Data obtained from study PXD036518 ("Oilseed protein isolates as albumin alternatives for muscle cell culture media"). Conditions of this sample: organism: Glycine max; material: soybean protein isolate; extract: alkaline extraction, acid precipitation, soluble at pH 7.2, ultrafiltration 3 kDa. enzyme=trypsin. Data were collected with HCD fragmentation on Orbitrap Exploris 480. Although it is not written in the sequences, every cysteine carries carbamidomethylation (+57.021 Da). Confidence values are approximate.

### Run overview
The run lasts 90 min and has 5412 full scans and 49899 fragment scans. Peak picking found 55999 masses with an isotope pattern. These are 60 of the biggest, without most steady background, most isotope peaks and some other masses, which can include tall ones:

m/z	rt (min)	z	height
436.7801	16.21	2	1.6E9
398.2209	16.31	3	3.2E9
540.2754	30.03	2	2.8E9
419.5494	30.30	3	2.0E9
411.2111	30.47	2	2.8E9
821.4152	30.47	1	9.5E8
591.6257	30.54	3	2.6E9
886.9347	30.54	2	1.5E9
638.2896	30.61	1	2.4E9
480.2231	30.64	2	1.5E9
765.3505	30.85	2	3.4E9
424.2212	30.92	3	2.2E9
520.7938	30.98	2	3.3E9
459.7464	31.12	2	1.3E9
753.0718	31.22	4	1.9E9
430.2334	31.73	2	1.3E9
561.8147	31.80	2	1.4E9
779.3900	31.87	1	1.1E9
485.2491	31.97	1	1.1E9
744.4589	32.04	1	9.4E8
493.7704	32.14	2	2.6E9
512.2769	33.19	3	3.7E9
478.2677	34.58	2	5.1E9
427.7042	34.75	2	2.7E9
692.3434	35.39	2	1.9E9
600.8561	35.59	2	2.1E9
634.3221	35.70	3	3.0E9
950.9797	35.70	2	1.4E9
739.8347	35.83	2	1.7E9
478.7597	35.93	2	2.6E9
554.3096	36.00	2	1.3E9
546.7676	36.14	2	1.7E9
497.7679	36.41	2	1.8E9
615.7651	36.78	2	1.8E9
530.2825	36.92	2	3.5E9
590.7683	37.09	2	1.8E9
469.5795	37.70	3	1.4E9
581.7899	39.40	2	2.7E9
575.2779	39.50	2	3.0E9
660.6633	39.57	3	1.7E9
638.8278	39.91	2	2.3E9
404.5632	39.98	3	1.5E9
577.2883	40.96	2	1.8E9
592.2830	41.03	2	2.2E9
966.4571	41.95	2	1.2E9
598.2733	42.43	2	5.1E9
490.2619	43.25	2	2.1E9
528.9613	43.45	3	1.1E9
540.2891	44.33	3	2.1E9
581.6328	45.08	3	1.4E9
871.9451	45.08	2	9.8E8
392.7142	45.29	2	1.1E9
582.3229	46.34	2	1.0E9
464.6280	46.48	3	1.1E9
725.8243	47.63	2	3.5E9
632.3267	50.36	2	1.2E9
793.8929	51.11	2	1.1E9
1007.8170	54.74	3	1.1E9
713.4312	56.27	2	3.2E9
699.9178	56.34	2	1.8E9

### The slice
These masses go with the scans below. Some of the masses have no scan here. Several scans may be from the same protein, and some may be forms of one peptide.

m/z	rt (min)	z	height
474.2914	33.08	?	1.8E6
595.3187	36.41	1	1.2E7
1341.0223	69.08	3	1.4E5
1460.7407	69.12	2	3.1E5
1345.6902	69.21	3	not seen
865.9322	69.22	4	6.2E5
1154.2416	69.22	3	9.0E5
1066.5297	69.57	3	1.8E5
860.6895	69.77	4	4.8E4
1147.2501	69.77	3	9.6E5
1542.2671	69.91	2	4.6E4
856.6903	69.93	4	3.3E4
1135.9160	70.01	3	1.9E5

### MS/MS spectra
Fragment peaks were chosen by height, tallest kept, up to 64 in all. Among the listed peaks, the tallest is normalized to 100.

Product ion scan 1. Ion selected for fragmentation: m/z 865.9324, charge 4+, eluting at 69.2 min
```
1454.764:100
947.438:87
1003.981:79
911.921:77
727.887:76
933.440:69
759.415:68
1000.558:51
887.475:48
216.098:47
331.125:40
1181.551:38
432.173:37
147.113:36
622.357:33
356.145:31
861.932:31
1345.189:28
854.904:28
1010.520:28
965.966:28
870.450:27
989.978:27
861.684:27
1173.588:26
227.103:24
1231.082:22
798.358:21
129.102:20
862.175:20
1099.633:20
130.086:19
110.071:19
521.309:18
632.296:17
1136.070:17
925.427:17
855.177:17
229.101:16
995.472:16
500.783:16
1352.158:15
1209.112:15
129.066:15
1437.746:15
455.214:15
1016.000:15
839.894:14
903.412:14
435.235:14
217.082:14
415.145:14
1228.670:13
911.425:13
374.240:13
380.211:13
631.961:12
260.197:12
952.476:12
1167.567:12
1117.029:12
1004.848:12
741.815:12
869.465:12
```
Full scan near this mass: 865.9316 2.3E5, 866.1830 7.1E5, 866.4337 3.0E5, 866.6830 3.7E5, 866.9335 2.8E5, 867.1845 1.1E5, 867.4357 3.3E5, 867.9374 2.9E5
Ranking: no peptide assigned

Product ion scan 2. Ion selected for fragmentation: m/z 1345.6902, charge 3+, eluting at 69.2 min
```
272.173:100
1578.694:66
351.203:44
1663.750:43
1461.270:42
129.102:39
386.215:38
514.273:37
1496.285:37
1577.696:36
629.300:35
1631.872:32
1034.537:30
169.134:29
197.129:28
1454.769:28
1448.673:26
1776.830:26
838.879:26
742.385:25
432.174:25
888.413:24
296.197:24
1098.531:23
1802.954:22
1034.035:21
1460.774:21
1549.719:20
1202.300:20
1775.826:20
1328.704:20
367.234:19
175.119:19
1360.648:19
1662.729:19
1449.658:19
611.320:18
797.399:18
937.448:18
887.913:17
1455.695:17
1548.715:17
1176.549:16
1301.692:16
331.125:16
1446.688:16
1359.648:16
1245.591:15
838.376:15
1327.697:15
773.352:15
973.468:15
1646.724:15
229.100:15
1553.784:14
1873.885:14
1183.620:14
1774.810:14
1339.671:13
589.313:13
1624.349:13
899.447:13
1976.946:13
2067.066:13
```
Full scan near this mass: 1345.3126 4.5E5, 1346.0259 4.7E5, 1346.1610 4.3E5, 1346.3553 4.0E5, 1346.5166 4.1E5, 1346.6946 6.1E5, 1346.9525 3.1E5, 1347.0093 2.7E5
Ranking: unidentified

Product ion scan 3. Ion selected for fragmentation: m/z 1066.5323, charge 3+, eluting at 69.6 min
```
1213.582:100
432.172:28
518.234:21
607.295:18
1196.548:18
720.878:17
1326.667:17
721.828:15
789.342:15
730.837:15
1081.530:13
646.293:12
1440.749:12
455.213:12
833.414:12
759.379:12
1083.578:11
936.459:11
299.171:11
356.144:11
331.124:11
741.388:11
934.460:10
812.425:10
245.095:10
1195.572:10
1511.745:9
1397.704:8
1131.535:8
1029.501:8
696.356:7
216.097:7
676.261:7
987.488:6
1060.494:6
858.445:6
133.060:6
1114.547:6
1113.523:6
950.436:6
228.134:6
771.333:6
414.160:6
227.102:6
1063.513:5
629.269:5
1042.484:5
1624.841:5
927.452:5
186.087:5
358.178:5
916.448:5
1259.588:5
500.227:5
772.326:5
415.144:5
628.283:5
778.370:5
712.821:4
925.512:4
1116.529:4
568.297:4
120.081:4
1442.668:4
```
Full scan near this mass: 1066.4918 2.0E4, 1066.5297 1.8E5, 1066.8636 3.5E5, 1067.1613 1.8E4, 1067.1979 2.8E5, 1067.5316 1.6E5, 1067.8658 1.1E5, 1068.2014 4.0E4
Ranking: {"TNDTPM(ox)IGTLAGANSLLNALPEEVIQHTFN": "high", "TNDTP(ox)MIGTLAGANSLLNALPEEVIQHTFN": "very low"}
The doubt is over which residue is modified.
From: Glycinin G1 (GY1, P04776)
Fragment annotation for the leading candidate:
y1+: 133.060
y4+: 518.234
y5+: 646.293
y6+: 759.379
y7+: 858.445
y8+: 987.488
y9+: 1116.529
y10+: 1213.582
y10++: 607.295
y11+: 1326.667
y12+: 1397.704
y13+: 1511.745
y14+: 1624.841
b2+: 216.097
b3+: 331.124
b4+: 432.172
b6+: 676.261
b7+: 789.342
b10+: 1060.494
b11+: 1131.535
b13+: 1259.588
y4-H2O+: 500.227
y5-H2O+: 628.283
y5-NH3+: 629.269
y10-H2O+: 1195.572
y10-NH3+: 1196.548
b4-H2O+: 414.160
b4-NH3+: 415.144
b7-H2O+: 771.333
b10-H2O+: 1042.484
b11-H2O+: 1113.523
int. AN: 186.087
int. PE: 227.102
int. LN: 228.134
int. PM(ox): 245.095
int. LNA: 299.171
int. PEE: 356.144
int. PM(ox)I: 358.178
int. PEEV: 455.213
int. PEEVI: 568.297
int. PEEVIQ: 696.356
imm(F): 120.081

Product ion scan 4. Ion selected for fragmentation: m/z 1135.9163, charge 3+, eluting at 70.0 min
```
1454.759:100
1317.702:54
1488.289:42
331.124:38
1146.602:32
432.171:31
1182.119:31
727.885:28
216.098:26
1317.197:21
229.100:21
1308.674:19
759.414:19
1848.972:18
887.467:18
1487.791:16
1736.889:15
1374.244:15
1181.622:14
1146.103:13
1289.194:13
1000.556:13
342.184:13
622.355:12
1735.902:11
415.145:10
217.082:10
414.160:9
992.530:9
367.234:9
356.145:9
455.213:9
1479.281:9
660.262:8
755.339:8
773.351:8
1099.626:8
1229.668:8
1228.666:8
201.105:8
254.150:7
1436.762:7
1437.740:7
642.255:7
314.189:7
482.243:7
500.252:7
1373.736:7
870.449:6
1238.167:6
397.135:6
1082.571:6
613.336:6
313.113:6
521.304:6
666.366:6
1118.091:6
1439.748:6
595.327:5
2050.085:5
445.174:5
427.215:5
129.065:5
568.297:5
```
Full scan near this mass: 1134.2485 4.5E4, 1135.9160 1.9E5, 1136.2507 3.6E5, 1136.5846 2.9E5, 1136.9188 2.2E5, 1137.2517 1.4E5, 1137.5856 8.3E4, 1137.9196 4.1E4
Compared with scan 3, the neutral mass is about 208.15 Da heavier. Shared peaks include that scan's b2+, b3+ and b4+.
Ranking: {"TNDTPMIGTLAGANSLLN(-nh3)ALPEEVIQHTFNLK": "moderate", "TNDTPMIGTLAGAN(-nh3)SLLNALPEEVIQHTFNLK": "very low"}
The doubt is over which residue is modified.
From: Glycinin G1 (GY1, P04776), if the peptide is right
Fragment annotation for the leading candidate:
y4+: 521.304
y5+: 622.355
y6+: 759.414
y7+: 887.467
y8+: 1000.556
y9+: 1099.626
y10+: 1228.666
y12+: 1454.759
y12++: 727.885
y15+: 1735.902
y16+: 1848.972
y21++: 1146.103
y22++: 1181.622
y23++: 1238.167
y25++: 1317.197
y26++: 1373.736
y28++: 1487.791
b2+: 216.098
b3+: 331.124
b4+: 432.171
b6+: 660.262
b7+: 773.351
y7-NH3+: 870.449
y12-H2O+: 1436.762
y12-NH3+: 1437.740
y25-NH3++: 1308.674
y28-NH3++: 1479.281
b3-H2O+: 313.113
b4-H2O+: 414.160
b4-NH3+: 415.145
b6-H2O+: 642.255
b7-H2O+: 755.339
int. AG: 129.065
int. PM-CO: 201.105
int. DT: 217.082
int. PM: 229.100
int. PMI: 342.184
int. PEE: 356.145
int. DTPM: 445.174
int. PEEV: 455.213
int. PMIGT: 500.252
int. PEEVI: 568.297
int. PMIGTL: 613.336
y21++ 13C: 1146.602
y22++ 13C: 1182.119
y10+ 13C: 1229.668
y25++ 13C: 1317.702
y26++ 13C: 1374.244
y28++ 13C: 1488.289

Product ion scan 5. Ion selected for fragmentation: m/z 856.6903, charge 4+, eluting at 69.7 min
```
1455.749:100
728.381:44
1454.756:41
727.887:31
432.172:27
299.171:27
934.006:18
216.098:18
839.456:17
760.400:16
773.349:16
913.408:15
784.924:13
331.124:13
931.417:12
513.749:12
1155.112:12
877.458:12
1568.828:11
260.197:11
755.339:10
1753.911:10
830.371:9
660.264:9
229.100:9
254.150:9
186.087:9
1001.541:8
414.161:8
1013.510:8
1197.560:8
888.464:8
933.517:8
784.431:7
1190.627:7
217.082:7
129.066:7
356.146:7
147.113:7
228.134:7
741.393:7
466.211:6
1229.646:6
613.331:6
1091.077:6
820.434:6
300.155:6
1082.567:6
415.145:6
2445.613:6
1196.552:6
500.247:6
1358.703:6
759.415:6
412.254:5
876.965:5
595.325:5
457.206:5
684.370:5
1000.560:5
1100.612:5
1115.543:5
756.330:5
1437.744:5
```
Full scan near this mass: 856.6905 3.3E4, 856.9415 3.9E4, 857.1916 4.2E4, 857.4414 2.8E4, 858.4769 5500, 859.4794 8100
Relative to scan 3, the neutral mass is about 226.16 Da heavier. The peaks in common include that scan's b2+, b3+ and b4+.
Ranking: {"TNDTPMIGTLAGANSLLNALPEEVIQHTFN(deam)LK": "moderate", "TNDTPMIGTLAGANSLLNALPEEVIQ(deam)HTFNLK": "very low"}
The doubt is over which residue is modified.
From: Glycinin G1 (GY1, P04776)
Fragment annotation for the leading candidate:
y1+: 147.113
y2+: 260.197
y6+: 760.400
y7+: 888.464
y8+: 1001.541
y9+: 1100.612
y10+: 1229.646
y11+: 1358.703
y12+: 1455.749
y12++: 728.381
y13+: 1568.828
y13++: 784.924
y14++: 820.434
y15+: 1753.911
y15++: 877.458
y16++: 934.006
y19++: 1091.077
y21++: 1155.112
y22++: 1190.627
b2+: 216.098
b3+: 331.124
b4+: 432.172
b6+: 660.264
b7+: 773.349
b8+: 830.371
b9+: 931.417
b11+: 1115.543
y12-H2O+: 1437.744
y19-NH3++: 1082.567
b4-H2O+: 414.161
b4-NH3+: 415.145
b7-H2O+: 755.339
b7-NH3+: 756.330
b9-H2O+: 913.408
int. AG: 129.066
int. AN: 186.087
int. DT: 217.082
int. LN: 228.134
int. PM: 229.100
int. LNA: 299.171
int. PEE: 356.146
int. LLNA: 412.254

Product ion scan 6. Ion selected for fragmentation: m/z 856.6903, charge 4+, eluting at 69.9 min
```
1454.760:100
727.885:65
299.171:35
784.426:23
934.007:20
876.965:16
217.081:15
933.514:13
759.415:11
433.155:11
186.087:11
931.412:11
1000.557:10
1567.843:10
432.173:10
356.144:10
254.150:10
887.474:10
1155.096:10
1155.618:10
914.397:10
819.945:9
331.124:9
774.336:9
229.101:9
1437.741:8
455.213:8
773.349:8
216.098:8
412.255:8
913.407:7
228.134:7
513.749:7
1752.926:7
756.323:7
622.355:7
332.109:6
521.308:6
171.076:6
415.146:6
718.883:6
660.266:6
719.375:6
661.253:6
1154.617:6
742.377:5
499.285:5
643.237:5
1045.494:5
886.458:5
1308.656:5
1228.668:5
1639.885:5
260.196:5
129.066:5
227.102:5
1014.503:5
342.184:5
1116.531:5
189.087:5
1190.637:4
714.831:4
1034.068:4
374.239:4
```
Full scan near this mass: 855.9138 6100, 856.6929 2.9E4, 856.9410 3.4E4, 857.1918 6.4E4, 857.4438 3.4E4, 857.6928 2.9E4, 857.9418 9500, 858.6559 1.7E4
Ranking: {"TN(deam)DTPMIGTLAGANSLLNALPEEVIQHTFNLK": "high"}
From: Glycinin G1 (GY1, P04776)
Fragment annotation:
y2+: 260.196
y3+: 374.239
y4+: 521.308
y5+: 622.355
y6+: 759.415
y7+: 887.474
y8+: 1000.557
y10+: 1228.668
y12+: 1454.760
y12++: 727.885
y13+: 1567.843
y13++: 784.426
y14++: 819.945
y15+: 1752.926
y15++: 876.965
y16++: 933.514
y21++: 1154.617
b2+: 217.081
b3+: 332.109
b4+: 433.155
b6+: 661.253
b7+: 774.336
b10+: 1045.494
b11+: 1116.531
y12-NH3+: 1437.741
y12-H2O++: 718.883
y12-NH3++: 719.375
b4-H2O+: 415.146
b6-H2O+: 643.237
b7-H2O+: 756.323
b9-H2O+: 914.397
a2+: 189.087
int. AG: 129.066
int. AN: 186.087
int. PE: 227.102
int. LN: 228.134
int. PM: 229.101
int. LNA: 299.171
int. PMI: 342.184
int. PEE: 356.144
int. LLNA: 412.255
int. PEEV: 455.213

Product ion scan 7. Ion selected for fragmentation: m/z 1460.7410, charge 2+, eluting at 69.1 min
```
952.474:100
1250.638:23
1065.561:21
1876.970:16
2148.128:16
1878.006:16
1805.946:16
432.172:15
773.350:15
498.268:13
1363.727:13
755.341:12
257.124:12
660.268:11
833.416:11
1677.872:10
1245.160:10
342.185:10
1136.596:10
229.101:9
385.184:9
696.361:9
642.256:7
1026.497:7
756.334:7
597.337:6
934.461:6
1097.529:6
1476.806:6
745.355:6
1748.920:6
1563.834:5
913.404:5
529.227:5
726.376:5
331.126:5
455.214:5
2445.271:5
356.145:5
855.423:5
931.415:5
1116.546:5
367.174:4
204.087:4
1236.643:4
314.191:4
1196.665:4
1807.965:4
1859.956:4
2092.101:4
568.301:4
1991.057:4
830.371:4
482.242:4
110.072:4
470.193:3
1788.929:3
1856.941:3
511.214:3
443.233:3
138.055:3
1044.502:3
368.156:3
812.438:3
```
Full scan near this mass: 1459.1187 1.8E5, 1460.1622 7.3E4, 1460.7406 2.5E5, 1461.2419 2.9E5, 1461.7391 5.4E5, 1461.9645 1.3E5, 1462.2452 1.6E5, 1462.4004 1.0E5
Ranking: {"TNDTPMIGTLAGANSLLNALPEEVIQHT": "very high"}
From: Glycinin G1 (GY1, P04776)
Fragment annotation:
y2+: 257.124
y3+: 385.184
y4+: 498.268
y5+: 597.337
y6+: 726.376
y7+: 855.423
y8+: 952.474
y9+: 1065.561
y10+: 1136.596
y11+: 1250.638
y12+: 1363.727
y13+: 1476.806
y14+: 1563.834
y15+: 1677.872
y16+: 1748.920
y17+: 1805.946
y18+: 1876.970
y21+: 2148.128
y24++: 1245.160
b3+: 331.126
b4+: 432.172
b5+: 529.227
b6+: 660.268
b7+: 773.350
b8+: 830.371
b9+: 931.415
b10+: 1044.502
y3-H2O+: 367.174
y3-NH3+: 368.156
y8-H2O+: 934.461
y17-NH3+: 1788.929
y18-NH3+: 1859.956
y24-NH3++: 1236.643
b5-H2O+: 511.214
b6-H2O+: 642.256
b7-H2O+: 755.341
b9-H2O+: 913.404
b10-H2O+: 1026.497
b11-H2O+: 1097.529
a7+: 745.355
int. PM: 229.101
int. PMI: 342.185
int. PEE: 356.145
int. TPMI: 443.233
int. PEEV: 455.214
int. PEEVI: 568.301
int. PEEVIQ: 696.361
imm(H): 110.072

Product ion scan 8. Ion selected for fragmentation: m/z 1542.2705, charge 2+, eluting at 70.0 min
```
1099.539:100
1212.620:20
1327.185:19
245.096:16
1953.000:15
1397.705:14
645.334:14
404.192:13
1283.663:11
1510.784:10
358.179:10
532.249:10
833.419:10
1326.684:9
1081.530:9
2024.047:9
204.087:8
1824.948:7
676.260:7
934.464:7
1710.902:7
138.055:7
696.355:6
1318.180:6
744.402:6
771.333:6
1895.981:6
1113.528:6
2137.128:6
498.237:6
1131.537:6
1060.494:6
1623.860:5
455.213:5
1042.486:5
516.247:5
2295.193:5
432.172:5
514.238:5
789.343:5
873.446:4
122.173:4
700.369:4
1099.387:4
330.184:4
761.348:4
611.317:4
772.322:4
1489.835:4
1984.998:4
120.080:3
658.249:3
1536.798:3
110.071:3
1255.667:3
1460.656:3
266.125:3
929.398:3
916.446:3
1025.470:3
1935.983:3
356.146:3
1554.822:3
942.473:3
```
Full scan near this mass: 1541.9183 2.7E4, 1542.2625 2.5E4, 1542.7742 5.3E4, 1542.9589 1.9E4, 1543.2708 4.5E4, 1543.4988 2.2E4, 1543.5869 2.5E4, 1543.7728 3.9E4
Against scan 3, the neutral mass is about 114.05 Da lighter. The peaks in common include scan 3's b4+, b6+, b7+, b10+ and b11+. Moved by the same mass: that scan's y4+ to 404.192 (y3+ here), y5+ to 532.249 (y4+ here), y6+ to 645.334 (y5+ here), y7+ to 744.402 (y6+ here), y8+ to 873.446 (y7+ here).
Ranking: {"TNDTPM(ox)IGTLAGANSLLNALPEEVIQHTF": "moderate", "TNDTP(ox)MIGTLAGANSLLNALPEEVIQHTF": "very low"}
The doubt is over which residue is modified.
From: Glycinin G1 (GY1, P04776)
Fragment annotation for the leading candidate:
y3+: 404.192
y4+: 532.249
y5+: 645.334
y6+: 744.402
y7+: 873.446
y9+: 1099.539
y10+: 1212.620
y11+: 1283.663
y12+: 1397.705
y13+: 1510.784
y14+: 1623.860
y15+: 1710.902
y16+: 1824.948
y17+: 1895.981
y18+: 1953.000
y19+: 2024.047
y20+: 2137.128
y22+: 2295.193
y25++: 1326.684
b4+: 432.172
b6+: 676.260
b7+: 789.343
b10+: 1060.494
b11+: 1131.537
b15+: 1460.656
b20+: 1984.998
y4-H2O+: 514.238
y9-H2O+: 1081.530
y18-NH3+: 1935.983
y25-NH3++: 1318.180
b6-H2O+: 658.249
b7-H2O+: 771.333
b7-NH3+: 772.322
b9-H2O+: 929.398
b10-H2O+: 1042.486
b11-H2O+: 1113.528
a7+: 761.348
int. PM(ox): 245.096
int. QH: 266.125
int. PEE: 356.146
int. PM(ox)I: 358.179
int. PEEV: 455.213
int. PM(ox)IGT: 516.247
int. PEEVIQ: 696.355
imm(H): 110.071
imm(F): 120.080
y25++ 13C: 1327.185

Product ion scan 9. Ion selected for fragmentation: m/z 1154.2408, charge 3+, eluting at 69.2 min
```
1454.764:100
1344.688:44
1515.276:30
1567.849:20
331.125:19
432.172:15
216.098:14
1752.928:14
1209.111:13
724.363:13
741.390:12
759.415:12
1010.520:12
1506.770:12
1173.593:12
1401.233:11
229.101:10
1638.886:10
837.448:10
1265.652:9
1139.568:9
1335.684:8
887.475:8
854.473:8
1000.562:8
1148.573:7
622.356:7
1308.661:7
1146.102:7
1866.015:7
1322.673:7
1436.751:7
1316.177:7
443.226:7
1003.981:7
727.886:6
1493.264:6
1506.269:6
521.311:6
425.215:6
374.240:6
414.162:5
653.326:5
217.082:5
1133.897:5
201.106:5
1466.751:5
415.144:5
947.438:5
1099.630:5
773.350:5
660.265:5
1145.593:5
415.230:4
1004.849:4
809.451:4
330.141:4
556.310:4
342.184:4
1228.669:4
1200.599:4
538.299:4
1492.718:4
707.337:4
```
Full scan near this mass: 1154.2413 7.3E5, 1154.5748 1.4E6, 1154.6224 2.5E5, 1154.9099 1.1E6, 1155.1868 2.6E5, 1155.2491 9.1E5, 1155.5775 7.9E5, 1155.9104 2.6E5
Ranking: not identified

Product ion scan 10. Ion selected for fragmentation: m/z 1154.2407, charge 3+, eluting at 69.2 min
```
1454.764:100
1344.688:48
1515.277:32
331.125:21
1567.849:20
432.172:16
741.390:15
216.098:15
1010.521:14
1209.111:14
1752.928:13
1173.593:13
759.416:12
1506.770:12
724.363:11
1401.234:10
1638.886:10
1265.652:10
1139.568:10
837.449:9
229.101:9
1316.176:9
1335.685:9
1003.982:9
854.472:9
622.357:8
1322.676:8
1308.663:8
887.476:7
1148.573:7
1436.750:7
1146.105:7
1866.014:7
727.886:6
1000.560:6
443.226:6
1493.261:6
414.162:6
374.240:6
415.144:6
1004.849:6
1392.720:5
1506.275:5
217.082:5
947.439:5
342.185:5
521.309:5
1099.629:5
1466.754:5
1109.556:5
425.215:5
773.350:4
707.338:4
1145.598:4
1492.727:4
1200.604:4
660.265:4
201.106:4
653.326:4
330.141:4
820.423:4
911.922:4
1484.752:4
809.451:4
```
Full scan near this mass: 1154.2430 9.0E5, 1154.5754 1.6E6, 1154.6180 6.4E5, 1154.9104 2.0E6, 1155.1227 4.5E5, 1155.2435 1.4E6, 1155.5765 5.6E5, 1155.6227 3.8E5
Ranking: unidentified

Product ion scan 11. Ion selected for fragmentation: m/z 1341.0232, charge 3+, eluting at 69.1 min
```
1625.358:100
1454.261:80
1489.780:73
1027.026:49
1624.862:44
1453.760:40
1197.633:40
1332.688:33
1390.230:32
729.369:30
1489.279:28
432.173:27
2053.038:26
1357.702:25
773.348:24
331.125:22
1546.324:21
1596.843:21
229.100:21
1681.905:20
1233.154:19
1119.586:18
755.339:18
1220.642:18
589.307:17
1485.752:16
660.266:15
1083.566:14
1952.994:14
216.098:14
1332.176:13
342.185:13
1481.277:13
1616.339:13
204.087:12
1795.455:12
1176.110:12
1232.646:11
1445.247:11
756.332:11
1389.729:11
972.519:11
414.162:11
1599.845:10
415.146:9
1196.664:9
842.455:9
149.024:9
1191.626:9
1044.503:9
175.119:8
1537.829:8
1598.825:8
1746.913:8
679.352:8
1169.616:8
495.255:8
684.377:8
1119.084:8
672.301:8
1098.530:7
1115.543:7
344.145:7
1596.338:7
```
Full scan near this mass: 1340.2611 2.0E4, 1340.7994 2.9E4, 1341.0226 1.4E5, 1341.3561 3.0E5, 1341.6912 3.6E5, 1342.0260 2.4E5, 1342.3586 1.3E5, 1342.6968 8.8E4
Ranking: {"TNDTPMIGTLAGANSLLNALPEEVIQHTFNLK(fo)SQQAR": "low"}
From: Glycinin G1 (GY1, P04776), if the peptide is right
Fragment annotation:
y1+: 175.119
y5+: 589.307
y8+: 972.519
y9+: 1119.586
y10+: 1220.642
y11+: 1357.702
y11++: 679.352
y12+: 1485.752
y13+: 1598.825
y17+: 2053.038
y17++: 1027.026
y18++: 1083.566
y19++: 1119.084
y20++: 1176.110
y21++: 1232.646
y24++: 1389.729
y26++: 1453.760
y27++: 1489.279
y29++: 1596.338
y30++: 1624.862
y32++: 1746.913
y33++: 1795.455
b2+: 216.098
b3+: 331.125
b4+: 432.173
b6+: 660.266
b7+: 773.348
b10+: 1044.503
b11+: 1115.543
y26-NH3++: 1445.247
y30-NH3++: 1616.339
b4-H2O+: 414.162
b4-NH3+: 415.146
b7-H2O+: 755.339
b7-NH3+: 756.332
b11-NH3+: 1098.530
int. PM: 229.100
int. PMI: 342.185
y21++ 13C: 1233.154
y24++ 13C: 1390.230
y26++ 13C: 1454.261
y27++ 13C: 1489.780
y29++ 13C: 1596.843
y30++ 13C: 1625.358

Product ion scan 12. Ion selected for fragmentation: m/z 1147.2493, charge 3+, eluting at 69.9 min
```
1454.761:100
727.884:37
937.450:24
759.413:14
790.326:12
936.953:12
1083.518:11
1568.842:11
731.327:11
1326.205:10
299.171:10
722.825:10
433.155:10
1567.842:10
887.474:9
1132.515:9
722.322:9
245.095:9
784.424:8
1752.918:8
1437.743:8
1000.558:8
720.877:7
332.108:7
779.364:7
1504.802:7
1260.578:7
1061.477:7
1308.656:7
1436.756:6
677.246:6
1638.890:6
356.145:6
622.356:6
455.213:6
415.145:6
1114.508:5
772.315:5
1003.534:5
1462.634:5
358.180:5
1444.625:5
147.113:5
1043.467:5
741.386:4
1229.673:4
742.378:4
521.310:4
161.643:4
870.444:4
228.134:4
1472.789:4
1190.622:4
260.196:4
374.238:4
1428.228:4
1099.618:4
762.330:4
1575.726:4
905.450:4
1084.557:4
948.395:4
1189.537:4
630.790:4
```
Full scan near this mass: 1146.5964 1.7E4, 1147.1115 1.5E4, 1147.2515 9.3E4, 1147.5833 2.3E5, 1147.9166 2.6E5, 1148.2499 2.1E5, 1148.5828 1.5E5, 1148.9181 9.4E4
Compared with scan 6, the neutral mass is about 15.99 Da heavier. The peaks in common include that scan's y6+, y7+, y8+, y12+, y12++, y13+, y13++ and y15+. Moved by the same mass: scan 6's b6+ to 677.246, b7+ to 790.326, b10+ to 1061.477, b11+ to 1132.515.
Ranking: {"TN(deam)DTPM(ox)IGTLAGANSLLNALPEEVIQHTFNLK": "high", "TN(deam)DTP(ox)MIGTLAGANSLLNALPEEVIQHTFNLK": "very low"}
The doubt is over which residue is modified.
From: Glycinin G1 (GY1, P04776)
Fragment annotation for the leading candidate:
y1+: 147.113
y2+: 260.196
y3+: 374.238
y4+: 521.310
y5+: 622.356
y6+: 759.413
y7+: 887.474
y8+: 1000.558
y9+: 1099.618
y12+: 1454.761
y12++: 727.884
y13+: 1567.842
y13++: 784.424
y14+: 1638.890
y15+: 1752.918
b3+: 332.108
b4+: 433.155
b6+: 677.246
b7+: 790.326
b9+: 948.395
b10+: 1061.477
b11+: 1132.515
b12+: 1189.537
b13+: 1260.578
y6-NH3+: 742.378
y7-NH3+: 870.444
y12-H2O+: 1436.756
y12-NH3+: 1437.743
b4-H2O+: 415.145
b7-H2O+: 772.315
b10-H2O+: 1043.467
b11-H2O+: 1114.508
b15-NH3+: 1444.625
a7+: 762.330
int. LN: 228.134
int. PM(ox): 245.095
int. LNA: 299.171
int. PEE: 356.145
int. PM(ox)I: 358.180
int. PEEV: 455.213
y13+ 13C: 1568.842

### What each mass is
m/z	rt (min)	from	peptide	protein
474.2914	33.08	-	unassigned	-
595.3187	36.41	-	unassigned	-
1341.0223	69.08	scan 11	TNDTPMIGTLAGANSLLNALPEEVIQHTFNLK(fo)SQQAR (only a guess)	GY1, if the peptide is right
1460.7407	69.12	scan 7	TNDTPMIGTLAGANSLLNALPEEVIQHT	GY1
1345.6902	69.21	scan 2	unassigned	-
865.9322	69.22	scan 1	unassigned	-
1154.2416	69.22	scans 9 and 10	unassigned	-
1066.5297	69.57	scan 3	TNDTPM(ox)IGTLAGANSLLNALPEEVIQHTFN (site uncertain)	GY1
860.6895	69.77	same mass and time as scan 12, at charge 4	TN(deam)DTPM(ox)IGTLAGANSLLNALPEEVIQHTFNLK (site uncertain)	GY1
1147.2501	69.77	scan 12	TN(deam)DTPM(ox)IGTLAGANSLLNALPEEVIQHTFNLK (site uncertain)	GY1
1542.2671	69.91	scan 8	TNDTPM(ox)IGTLAGANSLLNALPEEVIQHTF (site uncertain)	GY1
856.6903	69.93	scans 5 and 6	TN(deam)DTPMIGTLAGANSLLNALPEEVIQHTFNLK	GY1
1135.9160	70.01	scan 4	TNDTPMIGTLAGANSLLN(-nh3)ALPEEVIQHTFNLK (uncertain)	GY1, if the peptide is right

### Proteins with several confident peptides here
- Scans 3, 5, 6, 7, 8 and 12: 4 peptides of Glycinin G1 (GY1, P04776). These scans cover residues 436-467 of its 495 residues. Scans 4 and 11 may belong here too.